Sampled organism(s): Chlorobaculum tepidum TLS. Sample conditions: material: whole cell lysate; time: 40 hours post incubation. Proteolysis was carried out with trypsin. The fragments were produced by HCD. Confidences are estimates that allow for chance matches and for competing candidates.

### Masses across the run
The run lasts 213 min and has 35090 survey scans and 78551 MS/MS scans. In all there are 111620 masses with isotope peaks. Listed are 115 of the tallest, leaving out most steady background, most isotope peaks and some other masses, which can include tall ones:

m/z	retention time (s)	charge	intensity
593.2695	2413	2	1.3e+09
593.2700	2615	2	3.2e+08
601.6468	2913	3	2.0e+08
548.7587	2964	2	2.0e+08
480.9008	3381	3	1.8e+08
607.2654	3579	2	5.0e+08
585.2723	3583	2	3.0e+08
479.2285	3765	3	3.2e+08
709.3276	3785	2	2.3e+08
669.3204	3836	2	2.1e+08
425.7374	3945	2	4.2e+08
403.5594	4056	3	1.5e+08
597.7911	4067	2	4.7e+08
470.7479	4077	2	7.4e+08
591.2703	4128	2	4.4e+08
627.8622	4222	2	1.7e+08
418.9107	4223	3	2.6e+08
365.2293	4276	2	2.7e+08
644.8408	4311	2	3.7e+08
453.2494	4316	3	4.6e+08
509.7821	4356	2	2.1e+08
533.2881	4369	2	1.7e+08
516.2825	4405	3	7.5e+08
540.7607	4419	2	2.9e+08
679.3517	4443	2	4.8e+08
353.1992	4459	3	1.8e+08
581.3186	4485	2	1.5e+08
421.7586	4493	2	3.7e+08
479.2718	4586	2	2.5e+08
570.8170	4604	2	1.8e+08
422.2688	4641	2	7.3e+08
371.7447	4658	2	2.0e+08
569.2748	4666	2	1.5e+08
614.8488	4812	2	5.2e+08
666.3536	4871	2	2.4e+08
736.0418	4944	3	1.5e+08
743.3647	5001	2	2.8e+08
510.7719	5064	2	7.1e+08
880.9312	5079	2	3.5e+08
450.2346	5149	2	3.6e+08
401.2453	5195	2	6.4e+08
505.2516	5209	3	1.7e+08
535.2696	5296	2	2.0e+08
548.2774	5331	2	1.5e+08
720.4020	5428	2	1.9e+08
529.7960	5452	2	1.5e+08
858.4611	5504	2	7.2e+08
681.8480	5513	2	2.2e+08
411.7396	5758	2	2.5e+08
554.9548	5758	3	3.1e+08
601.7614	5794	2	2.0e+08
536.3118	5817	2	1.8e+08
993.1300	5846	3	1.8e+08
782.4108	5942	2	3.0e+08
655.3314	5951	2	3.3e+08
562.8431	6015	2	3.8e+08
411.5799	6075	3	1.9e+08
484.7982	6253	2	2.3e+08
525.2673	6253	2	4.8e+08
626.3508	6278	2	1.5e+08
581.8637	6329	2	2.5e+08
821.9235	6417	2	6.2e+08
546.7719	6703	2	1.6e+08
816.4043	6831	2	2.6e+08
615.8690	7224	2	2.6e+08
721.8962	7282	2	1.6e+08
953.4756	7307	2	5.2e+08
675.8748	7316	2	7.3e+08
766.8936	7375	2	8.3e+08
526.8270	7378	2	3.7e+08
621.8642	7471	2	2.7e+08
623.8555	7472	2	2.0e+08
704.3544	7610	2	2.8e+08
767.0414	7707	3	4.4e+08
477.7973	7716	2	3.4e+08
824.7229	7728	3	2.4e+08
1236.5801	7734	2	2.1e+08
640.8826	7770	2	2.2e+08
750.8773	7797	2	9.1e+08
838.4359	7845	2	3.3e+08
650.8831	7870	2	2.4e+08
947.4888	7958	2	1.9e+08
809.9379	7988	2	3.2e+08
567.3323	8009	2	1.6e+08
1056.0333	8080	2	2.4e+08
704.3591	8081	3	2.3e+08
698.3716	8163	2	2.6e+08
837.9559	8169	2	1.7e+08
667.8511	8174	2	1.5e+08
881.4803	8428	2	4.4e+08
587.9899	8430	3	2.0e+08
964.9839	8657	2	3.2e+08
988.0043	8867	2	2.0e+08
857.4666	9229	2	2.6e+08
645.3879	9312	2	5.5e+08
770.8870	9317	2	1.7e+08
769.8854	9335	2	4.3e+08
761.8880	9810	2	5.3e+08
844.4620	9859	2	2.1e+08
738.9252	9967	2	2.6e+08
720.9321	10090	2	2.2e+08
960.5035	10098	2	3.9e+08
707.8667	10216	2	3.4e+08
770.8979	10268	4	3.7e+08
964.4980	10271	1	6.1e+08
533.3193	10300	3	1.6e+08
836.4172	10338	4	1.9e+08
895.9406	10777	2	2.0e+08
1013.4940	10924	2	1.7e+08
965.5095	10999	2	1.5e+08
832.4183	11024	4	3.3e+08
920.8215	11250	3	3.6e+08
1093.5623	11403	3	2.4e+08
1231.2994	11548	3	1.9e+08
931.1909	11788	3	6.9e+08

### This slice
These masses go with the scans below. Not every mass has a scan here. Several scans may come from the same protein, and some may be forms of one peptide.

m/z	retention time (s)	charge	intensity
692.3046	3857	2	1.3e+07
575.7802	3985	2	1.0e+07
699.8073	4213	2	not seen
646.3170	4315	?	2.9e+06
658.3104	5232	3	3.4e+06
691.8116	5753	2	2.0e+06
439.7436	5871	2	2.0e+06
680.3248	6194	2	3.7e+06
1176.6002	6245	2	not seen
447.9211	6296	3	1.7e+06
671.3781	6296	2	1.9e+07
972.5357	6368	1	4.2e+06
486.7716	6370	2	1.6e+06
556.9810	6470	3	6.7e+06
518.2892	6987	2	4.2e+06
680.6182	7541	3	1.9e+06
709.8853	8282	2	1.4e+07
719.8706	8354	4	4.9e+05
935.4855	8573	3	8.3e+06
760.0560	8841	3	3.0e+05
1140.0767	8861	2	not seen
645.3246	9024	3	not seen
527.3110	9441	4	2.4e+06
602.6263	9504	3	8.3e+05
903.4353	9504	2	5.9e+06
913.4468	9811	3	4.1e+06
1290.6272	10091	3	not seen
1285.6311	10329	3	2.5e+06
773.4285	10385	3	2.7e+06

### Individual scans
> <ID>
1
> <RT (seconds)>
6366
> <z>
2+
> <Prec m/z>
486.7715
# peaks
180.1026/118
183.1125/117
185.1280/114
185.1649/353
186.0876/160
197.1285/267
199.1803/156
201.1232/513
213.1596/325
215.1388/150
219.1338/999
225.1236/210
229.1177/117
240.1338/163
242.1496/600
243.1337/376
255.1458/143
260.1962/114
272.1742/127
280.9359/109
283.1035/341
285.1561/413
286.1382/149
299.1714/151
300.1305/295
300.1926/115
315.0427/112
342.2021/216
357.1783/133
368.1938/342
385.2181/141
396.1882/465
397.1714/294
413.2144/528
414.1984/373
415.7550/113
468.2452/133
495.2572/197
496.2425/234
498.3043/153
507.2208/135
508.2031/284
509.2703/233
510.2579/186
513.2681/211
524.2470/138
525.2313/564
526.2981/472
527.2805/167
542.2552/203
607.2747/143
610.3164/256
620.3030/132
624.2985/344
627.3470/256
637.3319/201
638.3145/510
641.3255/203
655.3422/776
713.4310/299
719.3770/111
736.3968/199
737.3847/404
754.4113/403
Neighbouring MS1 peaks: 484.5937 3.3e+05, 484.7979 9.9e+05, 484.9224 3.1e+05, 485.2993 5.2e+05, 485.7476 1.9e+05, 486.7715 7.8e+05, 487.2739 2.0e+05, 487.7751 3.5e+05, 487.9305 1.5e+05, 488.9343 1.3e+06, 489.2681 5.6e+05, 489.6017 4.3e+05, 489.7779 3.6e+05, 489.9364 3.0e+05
Labelled peaks:
* 219.1338 = y2 +LS
* 242.1496 = b2 +LQ
* 299.1714 = b3 +G
* 413.2144 = b4 +N
* 526.2981 = b5 +L
* 655.3422 = b6 +E
* 754.4113 = b7 +V
* 201.1232 = y2-H2O
* 300.1926 = y3-H2O
* 225.1236 = b2-NH3
* 396.1882 = b4-NH3
* 509.2703 = b5-NH3
* 637.3319 = b6-H2O
* 638.3145 = b6-NH3
* 736.3968 = b7-H2O
* 737.3847 = b7-NH3
* 385.2181 = a4
* 498.3043 = a5
* 627.3470 = a6
* 285.1561 = internal GNL
* 300.1305 = internal QGN
* 342.2021 = internal LEV
* 357.1783 = internal NLE
* 414.1984 = internal GNLE
ID: LQGNLEVLS, probability 98%

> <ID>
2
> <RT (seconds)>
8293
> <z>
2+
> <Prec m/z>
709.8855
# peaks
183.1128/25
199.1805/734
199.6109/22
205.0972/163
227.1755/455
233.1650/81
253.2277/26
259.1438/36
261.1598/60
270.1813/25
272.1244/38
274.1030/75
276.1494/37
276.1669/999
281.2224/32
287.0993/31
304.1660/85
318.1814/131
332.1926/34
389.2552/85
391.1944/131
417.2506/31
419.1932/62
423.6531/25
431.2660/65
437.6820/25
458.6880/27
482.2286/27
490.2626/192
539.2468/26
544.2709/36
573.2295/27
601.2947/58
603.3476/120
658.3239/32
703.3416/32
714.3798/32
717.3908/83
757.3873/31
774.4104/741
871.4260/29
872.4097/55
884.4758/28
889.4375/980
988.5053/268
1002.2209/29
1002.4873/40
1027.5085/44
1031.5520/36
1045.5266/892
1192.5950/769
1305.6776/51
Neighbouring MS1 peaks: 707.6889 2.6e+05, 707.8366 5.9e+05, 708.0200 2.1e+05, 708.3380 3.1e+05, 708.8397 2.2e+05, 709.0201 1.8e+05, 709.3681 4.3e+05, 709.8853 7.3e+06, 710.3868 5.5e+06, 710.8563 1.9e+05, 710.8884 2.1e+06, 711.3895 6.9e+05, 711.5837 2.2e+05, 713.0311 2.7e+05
Labelled peaks:
* 276.1669 = y2 +TR
* 391.1944 = y3 +D
* 490.2626 = y4 +V
* 603.3476 = y5 +I
* 717.3908 = y6 +N
* 774.4104 = y7 +G
* 889.4375 = y8 +D
* 988.5053 = y9 +V
* 1045.5266 = y10 +G
* 1192.5950 = y11 +F
* 1305.6776 = y12 +L
* 227.1755 = b2 +LL
* 431.2660 = b4 +FG
* 757.3873 = y7-NH3
* 871.4260 = y8-H2O
* 872.4097 = y8-NH3
* 1027.5085 = y10-H2O
* 199.1805 = a2
* 205.0972 = internal FG
* 233.1650 = internal LF-CO
* 261.1598 = internal LF
* 272.1244 = internal GVD
* 287.0993 = internal DGN
* 304.1660 = internal FGV
* 318.1814 = internal LFG
* 417.2506 = internal LFGV
* 419.1932 = internal FGVD
ID: LLFGVDGNIVDTR, probability 99%

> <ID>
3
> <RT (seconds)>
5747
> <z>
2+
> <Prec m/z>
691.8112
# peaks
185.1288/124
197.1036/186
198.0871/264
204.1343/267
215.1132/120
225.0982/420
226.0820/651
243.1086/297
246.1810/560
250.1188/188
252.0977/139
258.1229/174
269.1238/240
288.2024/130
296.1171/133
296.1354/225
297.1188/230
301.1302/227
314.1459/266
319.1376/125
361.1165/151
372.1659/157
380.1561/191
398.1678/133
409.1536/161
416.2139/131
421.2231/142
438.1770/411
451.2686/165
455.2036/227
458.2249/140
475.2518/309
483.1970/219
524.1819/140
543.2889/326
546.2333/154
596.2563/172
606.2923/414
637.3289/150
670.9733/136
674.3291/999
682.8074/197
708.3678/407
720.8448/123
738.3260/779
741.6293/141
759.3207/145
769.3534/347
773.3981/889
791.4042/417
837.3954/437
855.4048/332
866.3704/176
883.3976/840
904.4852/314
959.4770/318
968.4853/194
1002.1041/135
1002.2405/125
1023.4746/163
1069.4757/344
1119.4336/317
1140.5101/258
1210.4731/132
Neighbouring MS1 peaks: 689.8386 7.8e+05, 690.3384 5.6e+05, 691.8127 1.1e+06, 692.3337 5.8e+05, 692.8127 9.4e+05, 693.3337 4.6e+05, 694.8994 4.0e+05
Labelled peaks:
* 246.1810 = y2 +VK
* 475.2518 = y4 +ND
* 606.2923 = y5 +M
* 769.3534 = y6 +Y
* 883.3976 = y7 +N
* 1069.4757 = y8 +W
* 1140.5101 = y9 +A
* 243.1086 = b2 +QN
* 314.1459 = b3 +A
* 458.2249 = y4-NH3
* 866.3704 = y7-NH3
* 225.0982 = b2-H2O
* 226.0820 = b2-NH3
* 296.1354 = b3-H2O
* 297.1188 = b3-NH3
* 483.1970 = b4-NH3
* 596.2563 = b5-H2O
* 759.3207 = b6-H2O
* 1119.4336 = b9-H2O
* 215.1132 = a2
* 682.8074 = precursor-H2O++
* 361.1165 = internal MND
* 372.1659 = internal NAW
* 409.1536 = internal NYM
* 524.1819 = internal YMND
ID: QNAWNYMNDVK, probability 99%
Probable co-eluting peptide: EGTQLM(+15.99)AADYLR [z=2] - y2 288.2024, y3 451.2686, y5 637.3289, y6 708.3678, y7 855.4048, y8 968.4853

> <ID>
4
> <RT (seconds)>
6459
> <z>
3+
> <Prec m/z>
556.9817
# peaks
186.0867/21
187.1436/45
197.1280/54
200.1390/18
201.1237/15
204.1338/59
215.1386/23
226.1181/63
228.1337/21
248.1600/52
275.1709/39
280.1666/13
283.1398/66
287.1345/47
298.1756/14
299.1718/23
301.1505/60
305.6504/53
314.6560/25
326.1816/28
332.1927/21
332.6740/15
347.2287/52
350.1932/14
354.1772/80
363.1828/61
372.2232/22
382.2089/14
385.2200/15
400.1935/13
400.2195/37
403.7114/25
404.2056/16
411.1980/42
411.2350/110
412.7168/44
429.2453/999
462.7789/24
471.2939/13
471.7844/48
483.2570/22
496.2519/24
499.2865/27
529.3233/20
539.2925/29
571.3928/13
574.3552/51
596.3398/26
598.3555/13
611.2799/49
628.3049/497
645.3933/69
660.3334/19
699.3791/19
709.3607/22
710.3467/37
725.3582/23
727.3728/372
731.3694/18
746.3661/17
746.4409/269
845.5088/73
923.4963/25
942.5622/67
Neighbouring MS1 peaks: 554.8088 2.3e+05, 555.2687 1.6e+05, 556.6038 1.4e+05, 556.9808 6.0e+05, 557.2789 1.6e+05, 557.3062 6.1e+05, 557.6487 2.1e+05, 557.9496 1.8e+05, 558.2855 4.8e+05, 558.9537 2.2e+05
Labelled peaks:
* 248.1600 = y2 +TK
* 347.2287 = y3 +V
* 574.3552 = y5 +NI
* 645.3933 = y6 +A
* 746.4409 = y7 +T
* 845.5088 = y8 +V
* 942.5622 = y9 +P
* 471.7844 = y9++
* 400.1935 = b3 +QDR
* 628.3049 = b5 +LD
* 314.6560 = b5++
* 727.3728 = b6 +V
* 412.7168 = b7++ +P
* 923.4963 = b8 +V
* 462.7789 = y9-H2O++
* 496.2519 = b4-NH3
* 611.2799 = b5-NH3
* 305.6504 = b5-H2O++
* 709.3607 = b6-H2O
* 710.3467 = b6-NH3
* 403.7114 = b7-H2O++
* 404.2056 = b7-NH3++
* 539.2925 = b10-H2O++
* 699.3791 = a6
* 186.0867 = internal AN
* 197.1280 = internal VP
* 200.1390 = internal NI-CO
* 201.1237 = internal VT
* 228.1337 = internal NI
* 280.1666 = internal PVT-H2O
* 287.1345 = internal TAN
* 298.1756 = internal PVT
* 299.1718 = internal ANI
* 385.2200 = internal DRL
* 400.2195 = internal TANI
* 483.2570 = internal PVTAN
* 596.3398 = internal PVTANI
ID: QDRLDVPVTANIVTK, probability 99%

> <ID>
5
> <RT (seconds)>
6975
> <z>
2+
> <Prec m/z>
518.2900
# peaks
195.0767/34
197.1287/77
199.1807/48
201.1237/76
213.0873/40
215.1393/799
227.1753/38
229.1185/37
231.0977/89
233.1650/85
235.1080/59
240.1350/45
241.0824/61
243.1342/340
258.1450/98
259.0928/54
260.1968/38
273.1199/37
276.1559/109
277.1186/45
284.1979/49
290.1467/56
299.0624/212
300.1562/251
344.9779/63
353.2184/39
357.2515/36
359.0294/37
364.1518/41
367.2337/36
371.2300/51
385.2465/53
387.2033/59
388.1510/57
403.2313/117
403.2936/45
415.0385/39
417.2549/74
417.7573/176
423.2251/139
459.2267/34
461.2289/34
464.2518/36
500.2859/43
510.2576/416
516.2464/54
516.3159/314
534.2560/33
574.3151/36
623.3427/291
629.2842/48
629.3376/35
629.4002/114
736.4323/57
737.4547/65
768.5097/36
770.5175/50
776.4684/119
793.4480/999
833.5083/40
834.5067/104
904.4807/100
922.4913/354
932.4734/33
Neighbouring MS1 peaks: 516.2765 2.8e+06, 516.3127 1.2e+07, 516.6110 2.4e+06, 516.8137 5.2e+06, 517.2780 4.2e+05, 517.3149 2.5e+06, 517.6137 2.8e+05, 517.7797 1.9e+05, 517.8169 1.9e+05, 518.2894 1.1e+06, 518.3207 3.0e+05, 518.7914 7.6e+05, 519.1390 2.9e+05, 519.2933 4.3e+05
Labelled peaks:
* 276.1559 = y2 +EK
* 423.2251 = y3 +F
* 510.2576 = y4 +S
* 623.3427 = y5 +I
* 736.4323 = y6 +L
* 793.4480 = y7 +G
* 922.4913 = y8 +E
* 243.1342 = b2 +LE
* 300.1562 = b3 +G
* 258.1450 = y2-H2O
* 904.4807 = y8-H2O
* 215.1393 = a2
* 199.1807 = internal LI-CO
* 201.1237 = internal IS
* 227.1753 = internal LI
* 235.1080 = internal SF
* 277.1186 = internal FE
* 284.1979 = internal GLI
* 364.1518 = internal SFE
* 371.2300 = internal GLIS
ID: LEGLISFEK, probability 99%

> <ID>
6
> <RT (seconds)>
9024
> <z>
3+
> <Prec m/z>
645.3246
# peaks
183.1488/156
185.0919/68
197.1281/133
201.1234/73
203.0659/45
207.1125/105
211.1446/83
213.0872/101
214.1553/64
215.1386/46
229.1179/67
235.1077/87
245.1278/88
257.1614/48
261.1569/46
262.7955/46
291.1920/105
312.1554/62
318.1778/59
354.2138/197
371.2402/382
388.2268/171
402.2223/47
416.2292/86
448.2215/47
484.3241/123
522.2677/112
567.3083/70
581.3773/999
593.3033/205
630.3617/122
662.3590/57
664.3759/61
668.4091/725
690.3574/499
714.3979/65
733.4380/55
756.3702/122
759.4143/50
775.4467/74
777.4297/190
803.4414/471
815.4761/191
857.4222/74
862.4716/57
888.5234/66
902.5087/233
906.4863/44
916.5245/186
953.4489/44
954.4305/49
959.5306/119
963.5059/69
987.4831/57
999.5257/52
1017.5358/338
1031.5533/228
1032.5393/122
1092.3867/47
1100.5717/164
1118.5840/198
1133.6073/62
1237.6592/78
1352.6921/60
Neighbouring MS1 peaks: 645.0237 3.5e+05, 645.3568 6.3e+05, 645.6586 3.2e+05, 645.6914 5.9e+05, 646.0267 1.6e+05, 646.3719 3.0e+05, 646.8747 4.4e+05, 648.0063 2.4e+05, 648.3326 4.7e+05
Labelled peaks:
* 261.1569 = y2 +NK
* 318.1778 = y3 +G
* 522.2677 = y5 +GF
* 593.3033 = y6 +A
* 756.3702 = y7 +Y
* 857.4222 = y8 +T
* 630.3617 = b6
* 777.4297 = b7 +F
* 963.5059 = b8 +W
* 448.2215 = y4-NH3
* 953.4489 = y9-H2O
* 954.4305 = y9-NH3
* 416.2292 = b4-H2O
* 759.4143 = b7-H2O
ID: KGFTPVFWNTYAGFGNK, probability 90%
Probable co-eluting peptide: LYRQEIIDSFSPLPVR [z=3] - y3 371.2402, y4 484.3241, y5 581.3773, y6 668.4091, b5 690.3574, b6 803.4414, y7 815.4761, y8 902.5087, b7 916.5245, y9 1017.5358, b8 1031.5533, b9 1118.5840, b11 1352.6921

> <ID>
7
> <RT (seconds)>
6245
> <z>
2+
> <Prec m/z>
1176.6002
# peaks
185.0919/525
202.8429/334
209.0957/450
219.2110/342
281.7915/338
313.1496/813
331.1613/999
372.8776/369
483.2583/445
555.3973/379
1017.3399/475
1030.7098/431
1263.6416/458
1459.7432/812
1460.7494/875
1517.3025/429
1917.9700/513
Labelled peaks:
* 1263.6416 = y10
* 331.1613 = b3 +TTQ
* 1459.7432 = b13
* 185.0919 = b2-H2O
* 313.1496 = b3-H2O
* 483.2583 = b5-H2O
* 1460.7494 = b13 iso1
ID: TTQVAVEYPVKNEFNNIQEK selected as M+1, probability 60%

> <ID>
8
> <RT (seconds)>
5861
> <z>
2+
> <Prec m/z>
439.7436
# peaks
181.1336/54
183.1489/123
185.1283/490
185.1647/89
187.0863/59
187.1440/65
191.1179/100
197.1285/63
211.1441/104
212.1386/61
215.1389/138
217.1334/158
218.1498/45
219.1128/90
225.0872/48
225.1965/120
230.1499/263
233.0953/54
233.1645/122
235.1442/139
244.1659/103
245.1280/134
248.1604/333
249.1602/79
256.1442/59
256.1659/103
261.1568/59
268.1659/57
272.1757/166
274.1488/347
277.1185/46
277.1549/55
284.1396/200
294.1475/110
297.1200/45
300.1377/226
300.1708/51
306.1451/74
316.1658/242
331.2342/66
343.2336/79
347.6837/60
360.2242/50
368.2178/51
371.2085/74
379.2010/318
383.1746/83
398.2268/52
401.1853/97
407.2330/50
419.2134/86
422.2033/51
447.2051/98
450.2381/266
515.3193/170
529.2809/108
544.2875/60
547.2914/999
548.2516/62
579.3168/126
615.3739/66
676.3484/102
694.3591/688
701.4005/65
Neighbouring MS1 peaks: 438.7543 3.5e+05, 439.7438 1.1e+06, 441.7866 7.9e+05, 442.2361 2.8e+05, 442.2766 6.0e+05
Labelled peaks:
* 248.1604 = y2 +TK
* 379.2010 = y3 +M
* 450.2381 = y4 +A
* 547.2914 = y5 +P
* 274.1488 = y5++
* 694.3591 = y6 +F
* 347.6837 = y6++
* 185.1283 = b2 +AI
* 230.1499 = y2-H2O
* 529.2809 = y5-H2O
* 676.3484 = y6-H2O
* 217.1334 = internal FP-CO
* 233.0953 = internal MT
* 245.1280 = internal FP
* 300.1377 = internal PAM
* 316.1658 = internal FPA
* 401.1853 = internal PAMT
* 447.2051 = internal FPAM
ID: AIFPAMTK, probability 99%

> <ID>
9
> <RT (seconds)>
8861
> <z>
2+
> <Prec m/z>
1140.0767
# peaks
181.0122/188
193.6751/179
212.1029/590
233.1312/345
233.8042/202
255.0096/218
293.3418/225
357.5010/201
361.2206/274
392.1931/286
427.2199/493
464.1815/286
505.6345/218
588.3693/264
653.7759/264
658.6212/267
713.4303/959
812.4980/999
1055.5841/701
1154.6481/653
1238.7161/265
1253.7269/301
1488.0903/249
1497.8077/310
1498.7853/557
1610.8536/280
Labelled peaks:
* 361.2206 = y3 +VSR
* 713.4303 = y7
* 812.4980 = y8 +V
* 1055.5841 = y10 +QD
* 1154.6481 = y11 +V
* 1253.7269 = y12 +V
* 1497.8077 = y14 +DE
* 1610.8536 = y15 +L
* 427.2199 = internal N(+0.98)PTL
ID: EEPN(+0.98)PTLDEVVQDVPGVVVSR, probability 65% or EEPNPTLDEVVQDVPGVVVSR selected as M+1, probability 25%

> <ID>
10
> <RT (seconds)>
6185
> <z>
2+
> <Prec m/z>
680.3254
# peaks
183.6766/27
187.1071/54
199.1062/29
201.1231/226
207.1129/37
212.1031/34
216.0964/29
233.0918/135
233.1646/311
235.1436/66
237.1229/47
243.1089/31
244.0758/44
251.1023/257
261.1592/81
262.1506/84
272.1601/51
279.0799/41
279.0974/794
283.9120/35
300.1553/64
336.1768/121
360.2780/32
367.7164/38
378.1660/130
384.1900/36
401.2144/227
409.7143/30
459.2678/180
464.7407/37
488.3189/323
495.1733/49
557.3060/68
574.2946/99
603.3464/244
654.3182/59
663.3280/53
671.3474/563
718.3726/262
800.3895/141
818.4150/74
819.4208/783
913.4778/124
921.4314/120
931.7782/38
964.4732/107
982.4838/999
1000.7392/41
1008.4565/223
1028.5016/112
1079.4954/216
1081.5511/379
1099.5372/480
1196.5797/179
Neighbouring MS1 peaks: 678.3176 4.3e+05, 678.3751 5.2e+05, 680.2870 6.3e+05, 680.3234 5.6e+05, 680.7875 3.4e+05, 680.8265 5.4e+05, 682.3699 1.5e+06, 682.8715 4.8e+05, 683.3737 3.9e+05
Labelled peaks:
* 262.1506 = y2 +SR
* 488.3189 = y4 +LI
* 603.3464 = y5 +D
* 718.3726 = y6 +D
* 819.4208 = y7 +T
* 982.4838 = y8 +Y
* 1081.5511 = y9 +V
* 1196.5797 = y10 +D
* 279.0974 = b2 +YD
* 378.1660 = b3 +V
* 964.4732 = y8-H2O
* 251.1023 = a2
* 201.1231 = internal IS
* 495.1733 = internal YTDD
ID: YDVYTDDLISR, probability 99%

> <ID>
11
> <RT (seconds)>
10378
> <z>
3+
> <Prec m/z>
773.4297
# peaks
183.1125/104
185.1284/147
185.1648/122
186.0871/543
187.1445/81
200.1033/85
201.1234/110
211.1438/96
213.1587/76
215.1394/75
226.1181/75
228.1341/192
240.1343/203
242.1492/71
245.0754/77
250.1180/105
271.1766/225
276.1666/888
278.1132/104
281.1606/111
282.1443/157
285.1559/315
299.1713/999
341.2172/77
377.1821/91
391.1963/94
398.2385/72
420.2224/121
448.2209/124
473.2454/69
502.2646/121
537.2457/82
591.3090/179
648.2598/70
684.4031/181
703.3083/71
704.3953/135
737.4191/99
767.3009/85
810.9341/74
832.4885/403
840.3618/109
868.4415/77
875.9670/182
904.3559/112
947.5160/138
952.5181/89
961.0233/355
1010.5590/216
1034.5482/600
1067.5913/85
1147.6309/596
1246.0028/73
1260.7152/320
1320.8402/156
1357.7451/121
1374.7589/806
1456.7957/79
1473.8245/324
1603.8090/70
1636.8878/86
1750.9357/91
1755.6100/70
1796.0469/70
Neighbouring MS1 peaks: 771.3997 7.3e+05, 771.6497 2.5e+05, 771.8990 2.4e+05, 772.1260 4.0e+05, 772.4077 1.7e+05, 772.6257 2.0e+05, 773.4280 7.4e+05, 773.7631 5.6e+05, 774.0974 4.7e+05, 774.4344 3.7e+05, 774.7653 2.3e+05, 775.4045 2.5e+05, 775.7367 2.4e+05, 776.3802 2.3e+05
Labelled peaks:
* 276.1666 = y2 +TR
* 391.1963 = y3 +D
* 591.3090 = y5 +SL
* 704.3953 = y6 +L
* 832.4885 = y7 +K
* 947.5160 = y8 +D
* 1034.5482 = y9 +S
* 1147.6309 = y10 +L
* 1260.7152 = y11 +L
* 1374.7589 = y12 +N
* 1473.8245 = y13 +V
* 737.4191 = y13++
* 1636.8878 = y14 +Y
* 1750.9357 = y15 +N
* 875.9670 = y15++
* 961.0233 = y17++ +GI
* 1010.5590 = y18++ +V
* 186.0871 = b2 +NA
* 299.1713 = b3 +L
* 398.2385 = b4 +V
* 1456.7957 = y13-NH3
* 952.5181 = y17-NH3++
* 281.1606 = b3-H2O
* 282.1443 = b3-NH3
* 271.1766 = a3
* 183.1125 = internal LS-H2O
* 185.1284 = internal AL
* 185.1648 = internal LV-CO
* 201.1234 = internal LS
* 213.1587 = internal LV
* 228.1341 = internal IN
* 250.1180 = internal NY-CO
* 278.1132 = internal NY
* 285.1559 = internal GIN
* 341.2172 = internal NLL
* 377.1821 = internal NYV
* 448.2209 = internal GINY
ID: NALVGINYVNLLSDKLSLDTR, probability 99%

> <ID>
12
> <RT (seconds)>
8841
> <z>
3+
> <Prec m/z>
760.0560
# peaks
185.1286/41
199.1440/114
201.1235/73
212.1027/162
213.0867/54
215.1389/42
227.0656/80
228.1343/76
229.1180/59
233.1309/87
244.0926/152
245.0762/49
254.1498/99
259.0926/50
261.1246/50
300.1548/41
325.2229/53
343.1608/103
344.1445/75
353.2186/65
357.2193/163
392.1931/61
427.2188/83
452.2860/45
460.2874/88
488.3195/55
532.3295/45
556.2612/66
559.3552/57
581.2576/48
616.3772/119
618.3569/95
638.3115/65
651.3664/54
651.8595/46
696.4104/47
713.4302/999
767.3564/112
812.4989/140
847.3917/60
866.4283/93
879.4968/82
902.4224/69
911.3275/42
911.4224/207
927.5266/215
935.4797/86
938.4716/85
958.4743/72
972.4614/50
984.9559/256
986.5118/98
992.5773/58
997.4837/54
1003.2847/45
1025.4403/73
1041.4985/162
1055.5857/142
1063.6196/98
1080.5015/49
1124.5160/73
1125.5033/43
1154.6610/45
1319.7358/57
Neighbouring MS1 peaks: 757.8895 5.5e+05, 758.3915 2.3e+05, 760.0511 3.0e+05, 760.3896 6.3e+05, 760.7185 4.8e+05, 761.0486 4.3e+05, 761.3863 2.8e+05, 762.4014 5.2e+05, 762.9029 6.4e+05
Labelled peaks:
* 460.2874 = y4
* 559.3552 = y5 +V
* 616.3772 = y6 +G
* 713.4302 = y7 +P
* 357.2193 = y7++
* 812.4989 = y8 +V
* 927.5266 = y9 +D
* 1055.5857 = y10 +Q
* 1154.6610 = y11 +V
* 259.0926 = b2 +EE
* 1025.4403 = b9
* 1124.5160 = b10 +V
* 696.4104 = y7-NH3
* 618.3569 = y12-H2O++
* 254.1498 = internal VPG
* 343.1608 = internal VQD
* 344.1445 = internal DEV
* 353.2186 = internal VPGV
* 427.2188 = internal PTLD
* 452.2860 = internal PGVVV
* 556.2612 = internal PTLDE
* 638.3115 = internal PNPTLD
ID: EEPNPTLDEVVQDVPGVVVSR, probability 99%

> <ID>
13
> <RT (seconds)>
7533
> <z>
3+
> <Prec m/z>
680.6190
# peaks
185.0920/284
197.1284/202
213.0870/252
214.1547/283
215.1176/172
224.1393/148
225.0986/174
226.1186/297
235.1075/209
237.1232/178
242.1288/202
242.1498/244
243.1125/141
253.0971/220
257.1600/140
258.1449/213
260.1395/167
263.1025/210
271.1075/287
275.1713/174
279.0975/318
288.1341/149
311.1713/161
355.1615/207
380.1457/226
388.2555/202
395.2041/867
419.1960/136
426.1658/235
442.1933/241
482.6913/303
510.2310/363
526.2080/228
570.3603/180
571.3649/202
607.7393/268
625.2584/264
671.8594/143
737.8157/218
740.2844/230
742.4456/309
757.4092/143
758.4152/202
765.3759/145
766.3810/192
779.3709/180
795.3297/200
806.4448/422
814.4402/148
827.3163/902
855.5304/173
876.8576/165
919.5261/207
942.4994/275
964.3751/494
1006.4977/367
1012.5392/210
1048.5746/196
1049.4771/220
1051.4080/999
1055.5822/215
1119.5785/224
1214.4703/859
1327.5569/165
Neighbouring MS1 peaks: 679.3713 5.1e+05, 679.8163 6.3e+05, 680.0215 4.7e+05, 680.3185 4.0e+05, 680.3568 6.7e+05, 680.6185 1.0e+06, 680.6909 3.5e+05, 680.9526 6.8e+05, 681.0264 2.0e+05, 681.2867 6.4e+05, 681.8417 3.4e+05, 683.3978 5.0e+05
Labelled peaks:
* 395.2041 = y3 +GYR
* 510.2310 = y4 +D
* 625.2584 = y5 +D
* 740.2844 = y6 +D
* 827.3163 = y7 +S
* 964.3751 = y8 +H
* 482.6913 = y8++
* 1051.4080 = y9 +S
* 526.2080 = y9++
* 1214.4703 = y10 +Y
* 607.7393 = y10++
* 1327.5569 = y11 +L
* 737.8157 = y12++ +F
* 795.3297 = y13++ +D
* 876.8576 = y14++ +Y
* 288.1341 = b2 +WT
* 260.1395 = a2
* 225.0986 = internal SH
* 235.1075 = internal DF-CO
* 263.1025 = internal DF
* 279.0975 = internal YD
* 380.1457 = internal TYD
* 426.1658 = internal YDF
ID: WTYDFLYSHSDDDGYR, probability 99%
Probable co-eluting peptide: IGDKTYSPQEISAM(+15.99)ILQK [z=3] - y2 275.1713, y3 388.2555, b7 765.3759, y7 806.4448, y8 919.5261, y9 1048.5746

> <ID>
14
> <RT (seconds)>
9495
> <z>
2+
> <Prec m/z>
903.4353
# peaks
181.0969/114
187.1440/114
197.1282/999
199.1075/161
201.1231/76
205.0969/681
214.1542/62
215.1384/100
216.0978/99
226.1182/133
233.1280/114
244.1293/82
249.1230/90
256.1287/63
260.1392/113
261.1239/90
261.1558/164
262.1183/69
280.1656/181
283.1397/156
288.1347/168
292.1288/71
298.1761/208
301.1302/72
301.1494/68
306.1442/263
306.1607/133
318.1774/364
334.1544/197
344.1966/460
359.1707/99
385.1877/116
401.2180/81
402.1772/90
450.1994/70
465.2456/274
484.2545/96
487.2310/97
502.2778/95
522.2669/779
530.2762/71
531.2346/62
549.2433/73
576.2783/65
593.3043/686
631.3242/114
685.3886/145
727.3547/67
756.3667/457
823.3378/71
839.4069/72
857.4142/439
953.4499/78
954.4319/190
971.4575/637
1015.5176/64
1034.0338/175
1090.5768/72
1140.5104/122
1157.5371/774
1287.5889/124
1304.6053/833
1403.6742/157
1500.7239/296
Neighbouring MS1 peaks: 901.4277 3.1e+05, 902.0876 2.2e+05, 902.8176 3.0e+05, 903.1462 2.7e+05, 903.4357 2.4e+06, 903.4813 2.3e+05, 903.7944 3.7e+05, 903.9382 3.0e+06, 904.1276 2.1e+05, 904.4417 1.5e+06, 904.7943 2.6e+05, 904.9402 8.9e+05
Relative to scan 6, this peptide measures about 128.10 Da lighter. Shared peaks include scan 6's y2, y3, y5, y6, y7 and y8.
Labelled peaks:
* 261.1558 = y2 +NK
* 318.1774 = y3 +G
* 465.2456 = y4 +F
* 522.2669 = y5 +G
* 593.3043 = y6 +A
* 756.3667 = y7 +Y
* 857.4142 = y8 +T
* 971.4575 = y9 +N
* 1157.5371 = y10 +W
* 1304.6053 = y11 +F
* 1403.6742 = y12 +V
* 1500.7239 = y13 +P
* 205.0969 = b2 +GF
* 306.1442 = b3 +T
* 244.1293 = y2-NH3
* 301.1494 = y3-NH3
* 576.2783 = y6-NH3
* 839.4069 = y8-H2O
* 953.4499 = y9-H2O
* 954.4319 = y9-NH3
* 1140.5104 = y10-NH3
* 1287.5889 = y11-NH3
* 288.1347 = b3-H2O
* 385.1877 = b4-H2O
* 484.2545 = b5-H2O
* 631.3242 = b6-H2O
* 181.0969 = internal TP-H2O
* 197.1282 = internal PV
* 199.1075 = internal TP
* 216.0978 = internal NT
* 249.1230 = internal FT
* 262.1183 = internal GFG
* 280.1656 = internal TPV-H2O
* 292.1288 = internal YAG
* 298.1761 = internal TPV
* 301.1302 = internal WN
* 306.1607 = internal FW-CO
* 334.1544 = internal FW
* 344.1966 = internal PVF
* 402.1772 = internal WNT
* 450.1994 = internal NTYA
* 530.2762 = internal PVFW
* 549.2433 = internal FWNT
ID: GFTPVFWNTYAGFGNK, probability 99%

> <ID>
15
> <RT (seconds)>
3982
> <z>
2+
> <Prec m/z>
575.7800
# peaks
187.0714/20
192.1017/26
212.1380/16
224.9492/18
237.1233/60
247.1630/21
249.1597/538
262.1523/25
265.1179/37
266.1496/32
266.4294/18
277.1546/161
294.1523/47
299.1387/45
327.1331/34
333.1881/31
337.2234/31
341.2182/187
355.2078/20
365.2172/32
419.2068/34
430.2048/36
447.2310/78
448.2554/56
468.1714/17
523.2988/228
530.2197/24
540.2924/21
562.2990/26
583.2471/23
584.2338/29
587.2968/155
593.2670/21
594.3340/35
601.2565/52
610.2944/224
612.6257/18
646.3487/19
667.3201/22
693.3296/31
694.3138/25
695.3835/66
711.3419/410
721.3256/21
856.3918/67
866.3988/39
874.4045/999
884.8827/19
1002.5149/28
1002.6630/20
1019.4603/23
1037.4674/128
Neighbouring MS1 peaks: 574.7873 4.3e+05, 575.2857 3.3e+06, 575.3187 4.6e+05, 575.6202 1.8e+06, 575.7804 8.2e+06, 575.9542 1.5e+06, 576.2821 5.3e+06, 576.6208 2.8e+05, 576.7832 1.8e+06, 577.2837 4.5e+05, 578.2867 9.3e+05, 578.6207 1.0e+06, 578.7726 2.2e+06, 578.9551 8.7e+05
Labelled peaks:
* 262.1523 = y2 +SR
* 333.1881 = y3 +A
* 447.2310 = y4 +N
* 610.2944 = y5 +Y
* 711.3419 = y6 +T
* 874.4045 = y7 +Y
* 1037.4674 = y8 +Y
* 277.1546 = b2 +LY
* 430.2048 = y4-NH3
* 593.2670 = y5-NH3
* 693.3296 = y6-H2O
* 694.3138 = y6-NH3
* 856.3918 = y7-H2O
* 1019.4603 = y8-H2O
* 249.1597 = a2
* 237.1233 = internal YT-CO
* 265.1179 = internal YT
* 299.1387 = internal YY-CO
* 327.1331 = internal YY
ID: LYYTYNASR, probability 99%

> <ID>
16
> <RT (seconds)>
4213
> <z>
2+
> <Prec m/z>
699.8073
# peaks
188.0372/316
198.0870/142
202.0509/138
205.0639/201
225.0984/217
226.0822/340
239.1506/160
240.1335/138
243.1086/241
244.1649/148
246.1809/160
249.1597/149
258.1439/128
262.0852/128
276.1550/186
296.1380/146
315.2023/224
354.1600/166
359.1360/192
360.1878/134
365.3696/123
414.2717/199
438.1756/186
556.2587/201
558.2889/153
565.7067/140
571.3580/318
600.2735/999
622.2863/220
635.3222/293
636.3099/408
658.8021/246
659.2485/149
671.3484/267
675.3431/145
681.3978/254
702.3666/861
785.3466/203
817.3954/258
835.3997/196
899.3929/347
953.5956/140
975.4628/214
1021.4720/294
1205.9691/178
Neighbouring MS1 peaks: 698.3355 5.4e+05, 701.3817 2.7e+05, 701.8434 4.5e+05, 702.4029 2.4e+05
Against scan 3, the neutral mass is about 15.99 Da heavier. Shared peaks include that scan's b2 and y2. Moved by the same mass: scan 3's y5 to 622.2863, y6 to 785.3466, y7 to 899.3929.
Labelled peaks:
* 246.1809 = y2 +VK
* 622.2863 = y5 +M(+15.99)ND
* 785.3466 = y6 +Y
* 899.3929 = y7 +N
* 243.1086 = b2 +QN
* 558.2889 = y5-CH4SO
* 835.3997 = y7-CH4SO
* 1021.4720 = y8-CH4SO
* 225.0984 = b2-H2O
* 226.0822 = b2-NH3
* 296.1380 = b3-H2O
ID: QNAWNYM(+15.99)NDVK, probability 99%

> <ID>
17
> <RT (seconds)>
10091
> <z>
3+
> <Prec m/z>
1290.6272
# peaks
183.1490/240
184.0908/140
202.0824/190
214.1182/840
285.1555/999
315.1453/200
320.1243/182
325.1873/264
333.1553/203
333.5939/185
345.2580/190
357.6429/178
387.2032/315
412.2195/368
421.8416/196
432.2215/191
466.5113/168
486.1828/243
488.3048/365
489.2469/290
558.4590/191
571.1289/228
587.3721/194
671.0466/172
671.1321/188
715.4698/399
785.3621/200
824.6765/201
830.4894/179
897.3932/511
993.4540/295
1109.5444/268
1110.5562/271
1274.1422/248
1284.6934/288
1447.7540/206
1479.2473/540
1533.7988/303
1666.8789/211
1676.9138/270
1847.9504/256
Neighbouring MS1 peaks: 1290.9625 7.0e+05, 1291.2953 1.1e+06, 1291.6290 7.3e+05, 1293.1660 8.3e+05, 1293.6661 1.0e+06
Labelled peaks:
* 488.3048 = y4
* 587.3721 = y5 +V
* 715.4698 = y6 +K
* 830.4894 = y7 +D
* 1533.7988 = y14
* 1847.9504 = y16 +WQ
* 214.1182 = b2 +VN
* 285.1555 = b3 +A
* 432.2215 = b4 +F
* 897.3932 = b8-NH3
* 993.4540 = b9-H2O
* 320.1243 = internal DGF
* 325.1873 = internal PIN
* 333.1553 = internal NAF
* 412.2195 = internal PINS
* 486.1828 = internal PDSGE
ID: VNAFYDGFPINSPDSGEIVWQSVNM(+15.99)NAADKVEVLK, probability 90%

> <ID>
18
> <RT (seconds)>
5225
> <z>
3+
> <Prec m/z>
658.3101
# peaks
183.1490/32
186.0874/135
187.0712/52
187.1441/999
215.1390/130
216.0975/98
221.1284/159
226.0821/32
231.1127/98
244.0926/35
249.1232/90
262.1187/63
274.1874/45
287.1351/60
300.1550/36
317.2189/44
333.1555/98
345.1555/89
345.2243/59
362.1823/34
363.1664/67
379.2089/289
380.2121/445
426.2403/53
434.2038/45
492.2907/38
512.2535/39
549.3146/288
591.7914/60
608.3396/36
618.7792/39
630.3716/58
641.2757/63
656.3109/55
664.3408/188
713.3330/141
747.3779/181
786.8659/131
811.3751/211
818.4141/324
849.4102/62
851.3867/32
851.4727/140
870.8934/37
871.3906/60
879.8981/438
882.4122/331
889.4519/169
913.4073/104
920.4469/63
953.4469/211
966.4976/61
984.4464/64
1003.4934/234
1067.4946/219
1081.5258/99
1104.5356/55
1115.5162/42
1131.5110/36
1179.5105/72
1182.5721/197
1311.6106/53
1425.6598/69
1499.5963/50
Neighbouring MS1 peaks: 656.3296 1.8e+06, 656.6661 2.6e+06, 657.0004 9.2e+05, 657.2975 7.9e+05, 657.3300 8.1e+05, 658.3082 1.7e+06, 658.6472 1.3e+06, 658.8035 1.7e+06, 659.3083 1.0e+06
Labelled peaks:
* 317.2189 = y3 +GIK
* 608.3396 = y6 +YGA
* 851.4727 = y8 +SR
* 426.2403 = y8++
* 966.4976 = y9 +D
* 1081.5258 = y10 +D
* 1182.5721 = y11 +T
* 591.7914 = y11++
* 1311.6106 = y12 +E
* 656.3109 = y12++
* 1425.6598 = y13 +N
* 713.3330 = y13++
* 786.8659 = y14++ +F
* 851.3867 = y15++ +E
* 879.8981 = y16++ +G
* 215.1390 = b2 +TI
* 870.8934 = y16-H2O++
* 871.3906 = y16-NH3++
* 187.1441 = a2
* 186.0874 = internal GAG
* 300.1550 = internal IGE
ID: TIGEFNETDDSRYGAGIK, probability 99%
Probable co-eluting peptide: FTNAAM(+15.99)DGFAVR [z=2] - b2 249.1232, y2 274.1874, y3 345.2243, b3 363.1664, b4 434.2038, y4 492.2907, y5 549.3146, y6 664.3408, y7 811.3751, y8 882.4122, y9 953.4469, y10 1067.4946

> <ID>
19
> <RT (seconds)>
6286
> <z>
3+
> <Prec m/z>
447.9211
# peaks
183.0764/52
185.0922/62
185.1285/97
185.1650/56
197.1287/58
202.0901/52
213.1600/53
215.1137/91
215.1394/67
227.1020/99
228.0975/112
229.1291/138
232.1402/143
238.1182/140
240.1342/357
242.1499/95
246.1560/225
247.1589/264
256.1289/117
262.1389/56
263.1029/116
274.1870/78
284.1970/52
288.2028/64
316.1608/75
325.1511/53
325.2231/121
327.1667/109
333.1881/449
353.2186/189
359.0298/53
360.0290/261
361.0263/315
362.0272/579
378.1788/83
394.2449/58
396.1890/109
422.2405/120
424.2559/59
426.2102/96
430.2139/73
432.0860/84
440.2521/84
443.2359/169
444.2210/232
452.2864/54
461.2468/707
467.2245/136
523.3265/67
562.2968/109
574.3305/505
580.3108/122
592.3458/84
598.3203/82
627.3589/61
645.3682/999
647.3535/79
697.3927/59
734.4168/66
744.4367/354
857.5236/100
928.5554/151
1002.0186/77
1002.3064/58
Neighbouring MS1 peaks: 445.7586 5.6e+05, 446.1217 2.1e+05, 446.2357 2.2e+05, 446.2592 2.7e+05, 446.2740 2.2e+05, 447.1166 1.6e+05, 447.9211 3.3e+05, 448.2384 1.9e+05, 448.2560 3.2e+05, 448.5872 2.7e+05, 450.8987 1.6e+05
Labelled peaks:
* 232.1402 = y2 +GR
* 333.1881 = y3 +T
* 461.2468 = y4 +Q
* 574.3305 = y5 +L
* 645.3682 = y6 +A
* 744.4367 = y7 +V
* 857.5236 = y8 +L
* 928.5554 = y9 +A
* 592.3458 = y12++ +SPA
* 598.3203 = b7
* 697.3927 = b8 +V
* 215.1137 = y2-NH3
* 316.1608 = y3-NH3
* 443.2359 = y4-H2O
* 444.2210 = y4-NH3
* 627.3589 = y6-H2O
* 228.0975 = b3-H2O
* 325.1511 = b4-H2O
* 396.1890 = b5-H2O
* 467.2245 = b6-H2O
* 580.3108 = b7-H2O
* 185.0922 = internal SP
* 185.1285 = internal AL
* 185.1650 = internal LV-CO
* 213.1600 = internal LV
* 238.1182 = internal SPA-H2O
* 240.1342 = internal PAA
* 242.1499 = internal LQ
* 256.1289 = internal SPA
* 284.1970 = internal ALV
* 327.1667 = internal SPAA
* 353.2186 = internal PAAL
* 452.2864 = internal PAALV
* 523.3265 = internal PAALVA
ID: ASSPAALVALQTGR, probability 99%

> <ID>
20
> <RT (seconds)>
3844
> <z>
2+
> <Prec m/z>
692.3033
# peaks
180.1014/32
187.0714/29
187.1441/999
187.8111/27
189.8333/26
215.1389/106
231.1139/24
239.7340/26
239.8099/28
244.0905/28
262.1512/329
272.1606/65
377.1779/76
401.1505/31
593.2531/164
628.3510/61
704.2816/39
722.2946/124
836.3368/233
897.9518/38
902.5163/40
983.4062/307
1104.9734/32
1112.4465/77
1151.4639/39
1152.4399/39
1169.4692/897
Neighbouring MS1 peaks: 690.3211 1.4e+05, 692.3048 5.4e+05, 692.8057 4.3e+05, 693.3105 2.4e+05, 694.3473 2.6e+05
Relative to scan 18, this peptide measures about 589.32 Da lighter. The peaks in common include scan 18's b2. Shifted by that mass: scan 18's y8 to 262.1512 (y2 here), y9 to 377.1779 (y3 here), y11 to 593.2531 (y5 here), y12 to 722.2946 (y6 here), y13 to 836.3368 (y7 here).
Labelled peaks:
* 262.1512 = y2 +SR
* 377.1779 = y3 +D
* 593.2531 = y5 +TD
* 722.2946 = y6 +E
* 836.3368 = y7 +N
* 983.4062 = y8 +F
* 1112.4465 = y9 +E
* 1169.4692 = y10 +G
* 215.1389 = b2 +TI
* 272.1606 = b3 +G
* 704.2816 = y6-H2O
* 1151.4639 = y10-H2O
* 1152.4399 = y10-NH3
* 187.1441 = a2
* 187.0714 = internal GE
* 244.0905 = internal NE
ID: TIGEFNETDDSR, probability 99%

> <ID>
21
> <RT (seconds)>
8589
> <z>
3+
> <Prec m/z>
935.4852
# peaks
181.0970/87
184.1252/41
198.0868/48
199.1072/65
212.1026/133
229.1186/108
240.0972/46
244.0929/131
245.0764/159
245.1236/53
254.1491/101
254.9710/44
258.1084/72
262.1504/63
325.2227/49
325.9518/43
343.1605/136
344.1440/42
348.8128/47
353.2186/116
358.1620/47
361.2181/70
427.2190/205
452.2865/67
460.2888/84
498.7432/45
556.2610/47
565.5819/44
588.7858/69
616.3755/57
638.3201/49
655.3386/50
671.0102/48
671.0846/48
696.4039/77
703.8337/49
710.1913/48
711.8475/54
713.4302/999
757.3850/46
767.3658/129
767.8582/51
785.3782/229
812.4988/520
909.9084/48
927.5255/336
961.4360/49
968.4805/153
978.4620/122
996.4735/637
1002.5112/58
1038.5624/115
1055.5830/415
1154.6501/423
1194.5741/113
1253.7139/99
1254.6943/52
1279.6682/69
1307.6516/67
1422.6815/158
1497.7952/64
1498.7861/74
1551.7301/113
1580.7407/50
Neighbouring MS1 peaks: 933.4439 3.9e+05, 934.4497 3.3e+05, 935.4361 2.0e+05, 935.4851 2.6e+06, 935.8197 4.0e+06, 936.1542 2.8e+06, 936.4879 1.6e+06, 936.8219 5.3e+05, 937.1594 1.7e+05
Against scan 12, the neutral mass is about 526.29 Da heavier. The peaks in common include scan 12's y4, y6, y7, y8, y9, y10 and y11. Moved by the same mass: that scan's b2 to 785.3782 (b6 here), b9 to 1551.7301 (b13 here).
Labelled peaks:
* 262.1504 = y2 +SR
* 361.2181 = y3 +V
* 460.2888 = y4 +V
* 616.3755 = y6 +GV
* 713.4302 = y7 +P
* 812.4988 = y8 +V
* 927.5255 = y9 +D
* 1055.5830 = y10 +Q
* 1154.6501 = y11 +V
* 1253.7139 = y12 +V
* 1497.7952 = y14 +DE
* 258.1084 = b2 +EQ
* 785.3782 = b6
* 996.4735 = b8 +PN
* 498.7432 = b8++
* 1194.5741 = b10 +PT
* 1307.6516 = b11 +L
* 1422.6815 = b12 +D
* 711.8475 = b12++
* 1551.7301 = b13 +E
* 245.1236 = y2-NH3
* 696.4039 = y7-NH3
* 1038.5624 = y10-NH3
* 240.0972 = b2-H2O
* 638.3201 = b5-H2O
* 767.3658 = b6-H2O
* 978.4620 = b8-H2O
* 588.7858 = b10-H2O++
* 767.8582 = b13-NH3++
* 757.3850 = a6
* 968.4805 = a8
* 1279.6682 = a11
* 181.0970 = internal PT-H2O
* 199.1072 = internal PT
* 212.1026 = internal PN
* 229.1186 = internal LD
* 244.0929 = internal QD
* 245.0764 = internal DE
* 254.1491 = internal VPG
* 343.1605 = internal VQD
* 344.1440 = internal DEV
* 353.2186 = internal VPGV
* 358.1620 = internal LDE
* 427.2190 = internal PTLD
* 452.2865 = internal PGVVV
* 556.2610 = internal PTLDE
* 1498.7861 = y14 iso1
ID: EQIREEPNPTLDEVVQDVPGVVVSR, probability 99%

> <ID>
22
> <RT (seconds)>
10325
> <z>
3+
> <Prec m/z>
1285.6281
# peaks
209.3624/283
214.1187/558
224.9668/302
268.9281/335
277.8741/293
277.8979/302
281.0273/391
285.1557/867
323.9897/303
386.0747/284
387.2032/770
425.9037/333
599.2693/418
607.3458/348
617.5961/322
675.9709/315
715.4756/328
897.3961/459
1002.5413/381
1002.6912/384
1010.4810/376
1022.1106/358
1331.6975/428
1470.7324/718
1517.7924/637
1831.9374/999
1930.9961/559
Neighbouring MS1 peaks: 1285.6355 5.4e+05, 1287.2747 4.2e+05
Labelled peaks:
* 715.4756 = y6
* 1331.6975 = y12
* 1517.7924 = y14 +SV
* 1831.9374 = y16 +WQ
* 1930.9961 = y17 +V
* 1470.7324 = y27++
* 214.1187 = b2 +VN
* 285.1557 = b3 +A
* 599.2693 = internal PDSGEI
ID: VNAFYDGFPINSPDSGEIVWQSVNMNAADKVEVLK selected as M+1, probability 60%

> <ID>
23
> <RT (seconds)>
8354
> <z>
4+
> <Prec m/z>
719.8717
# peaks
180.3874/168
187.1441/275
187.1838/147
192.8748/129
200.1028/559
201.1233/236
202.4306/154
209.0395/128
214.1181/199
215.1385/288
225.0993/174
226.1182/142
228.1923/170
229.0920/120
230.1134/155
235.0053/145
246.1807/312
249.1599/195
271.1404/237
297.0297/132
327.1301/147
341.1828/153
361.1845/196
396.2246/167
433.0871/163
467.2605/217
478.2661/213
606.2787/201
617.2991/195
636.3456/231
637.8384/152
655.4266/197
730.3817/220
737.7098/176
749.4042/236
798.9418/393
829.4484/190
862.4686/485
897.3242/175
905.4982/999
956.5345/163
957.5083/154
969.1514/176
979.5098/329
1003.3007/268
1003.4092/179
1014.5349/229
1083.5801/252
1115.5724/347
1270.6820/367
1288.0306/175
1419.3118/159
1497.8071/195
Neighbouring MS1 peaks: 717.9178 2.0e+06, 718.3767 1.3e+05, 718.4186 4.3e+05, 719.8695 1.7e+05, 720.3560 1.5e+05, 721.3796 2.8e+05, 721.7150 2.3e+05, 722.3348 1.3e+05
Labelled peaks:
* 246.1807 = y2 +VK
* 862.4686 = y7
* 1270.6820 = y11
* 1497.8071 = y13 +NI
* 749.4042 = y13++
* 798.9418 = y14++ +V
* 905.4982 = y17++ +GGV
* 1014.5349 = y19++ +AM(+15.99)
* 200.1028 = b3 +GAA
* 271.1404 = b4 +A
* 467.2605 = b6-H2O
* 214.1181 = internal AAA
* 341.1828 = internal PDK
ID: GAAATLYGSGAM(+15.99)GGVVNITGHLPDKFEVK, probability 90%

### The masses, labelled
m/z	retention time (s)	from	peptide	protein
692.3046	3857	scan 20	TIGEFNETDDSR	Ferric siderophore receptor, putative, TonB receptor family (Q8KB41)
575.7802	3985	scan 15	LYYTYNASR	Ferric siderophore receptor, putative, TonB receptor family (Q8KB41)
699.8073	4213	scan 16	QNAWNYM(+15.99)NDVK	Ferric siderophore receptor, putative, TonB receptor family (Q8KB41)
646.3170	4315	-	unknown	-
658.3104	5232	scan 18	TIGEFNETDDSRYGAGIK	Ferric siderophore receptor, putative, TonB receptor family (Q8KB41)
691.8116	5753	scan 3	QNAWNYMNDVK	Ferric siderophore receptor, putative, TonB receptor family (Q8KB41)
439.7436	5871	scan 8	AIFPAMTK	valS
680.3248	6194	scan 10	YDVYTDDLISR	Ferric siderophore receptor, putative, TonB receptor family (Q8KB41)
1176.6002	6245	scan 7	TTQVAVEYPVKNEFNNIQEK selected as M+1 (uncertain)	Ferric siderophore receptor, putative, TonB receptor family (Q8KB41), if the peptide is right
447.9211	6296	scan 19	ASSPAALVALQTGR	valS
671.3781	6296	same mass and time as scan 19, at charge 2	ASSPAALVALQTGR	valS
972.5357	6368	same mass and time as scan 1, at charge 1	LQGNLEVLS	valS
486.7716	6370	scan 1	LQGNLEVLS	valS
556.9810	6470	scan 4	QDRLDVPVTANIVTK	Ferric siderophore receptor, putative, TonB receptor family (Q8KB41)
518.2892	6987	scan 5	LEGLISFEK	valS
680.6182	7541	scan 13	WTYDFLYSHSDDDGYR	Ferric siderophore receptor, putative, TonB receptor family (Q8KB41)
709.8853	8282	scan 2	LLFGVDGNIVDTR	Ferric siderophore receptor, putative, TonB receptor family (Q8KB41)
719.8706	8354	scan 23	GAAATLYGSGAM(+15.99)GGVVNITGHLPDKFEVK	Ferric siderophore receptor, putative, TonB receptor family (Q8KB41)
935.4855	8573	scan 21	EQIREEPNPTLDEVVQDVPGVVVSR	Ferric siderophore receptor, putative, TonB receptor family (Q8KB41)
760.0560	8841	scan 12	EEPNPTLDEVVQDVPGVVVSR	Ferric siderophore receptor, putative, TonB receptor family (Q8KB41)
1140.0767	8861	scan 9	EEPN(+0.98)PTLDEVVQDVPGVVVSR (uncertain)	Ferric siderophore receptor, putative, TonB receptor family (Q8KB41)
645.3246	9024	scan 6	KGFTPVFWNTYAGFGNK	Ferric siderophore receptor, putative, TonB receptor family (Q8KB41)
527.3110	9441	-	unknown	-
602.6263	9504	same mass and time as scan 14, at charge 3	GFTPVFWNTYAGFGNK	Ferric siderophore receptor, putative, TonB receptor family (Q8KB41)
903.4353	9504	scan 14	GFTPVFWNTYAGFGNK	Ferric siderophore receptor, putative, TonB receptor family (Q8KB41)
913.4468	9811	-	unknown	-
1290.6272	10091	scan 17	VNAFYDGFPINSPDSGEIVWQSVNM(+15.99)NAADKVEVLK	Ferric siderophore receptor, putative, TonB receptor family (Q8KB41)
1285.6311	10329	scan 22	VNAFYDGFPINSPDSGEIVWQSVNMNAADKVEVLK selected as M+1 (uncertain)	Ferric siderophore receptor, putative, TonB receptor family (Q8KB41), if the peptide is right
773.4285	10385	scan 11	NALVGINYVNLLSDKLSLDTR	Ferric siderophore receptor, putative, TonB receptor family (Q8KB41)

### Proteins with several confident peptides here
- Scans 1, 5, 8 and 19: 4 peptides of Valine--tRNA ligase (valS, Q8KC74). These scans cover residues 781-802, 831-839 and 893-901 of its 901 residues.
- Scans 2, 3, 4, 6, 9, 10, 11, 12, 13, 14, 15, 16, 17, 18, 20, 21 and 23: 15 peptides of Ferric siderophore receptor, putative, TonB receptor family (CT1953, Q8KB41). These scans cover residues 132-171, 197-260, 281-297, 301-327, 419-429, 431-460, 479-496 and 507-519 of its 844 residues. Scans 7 and 22 may belong here too.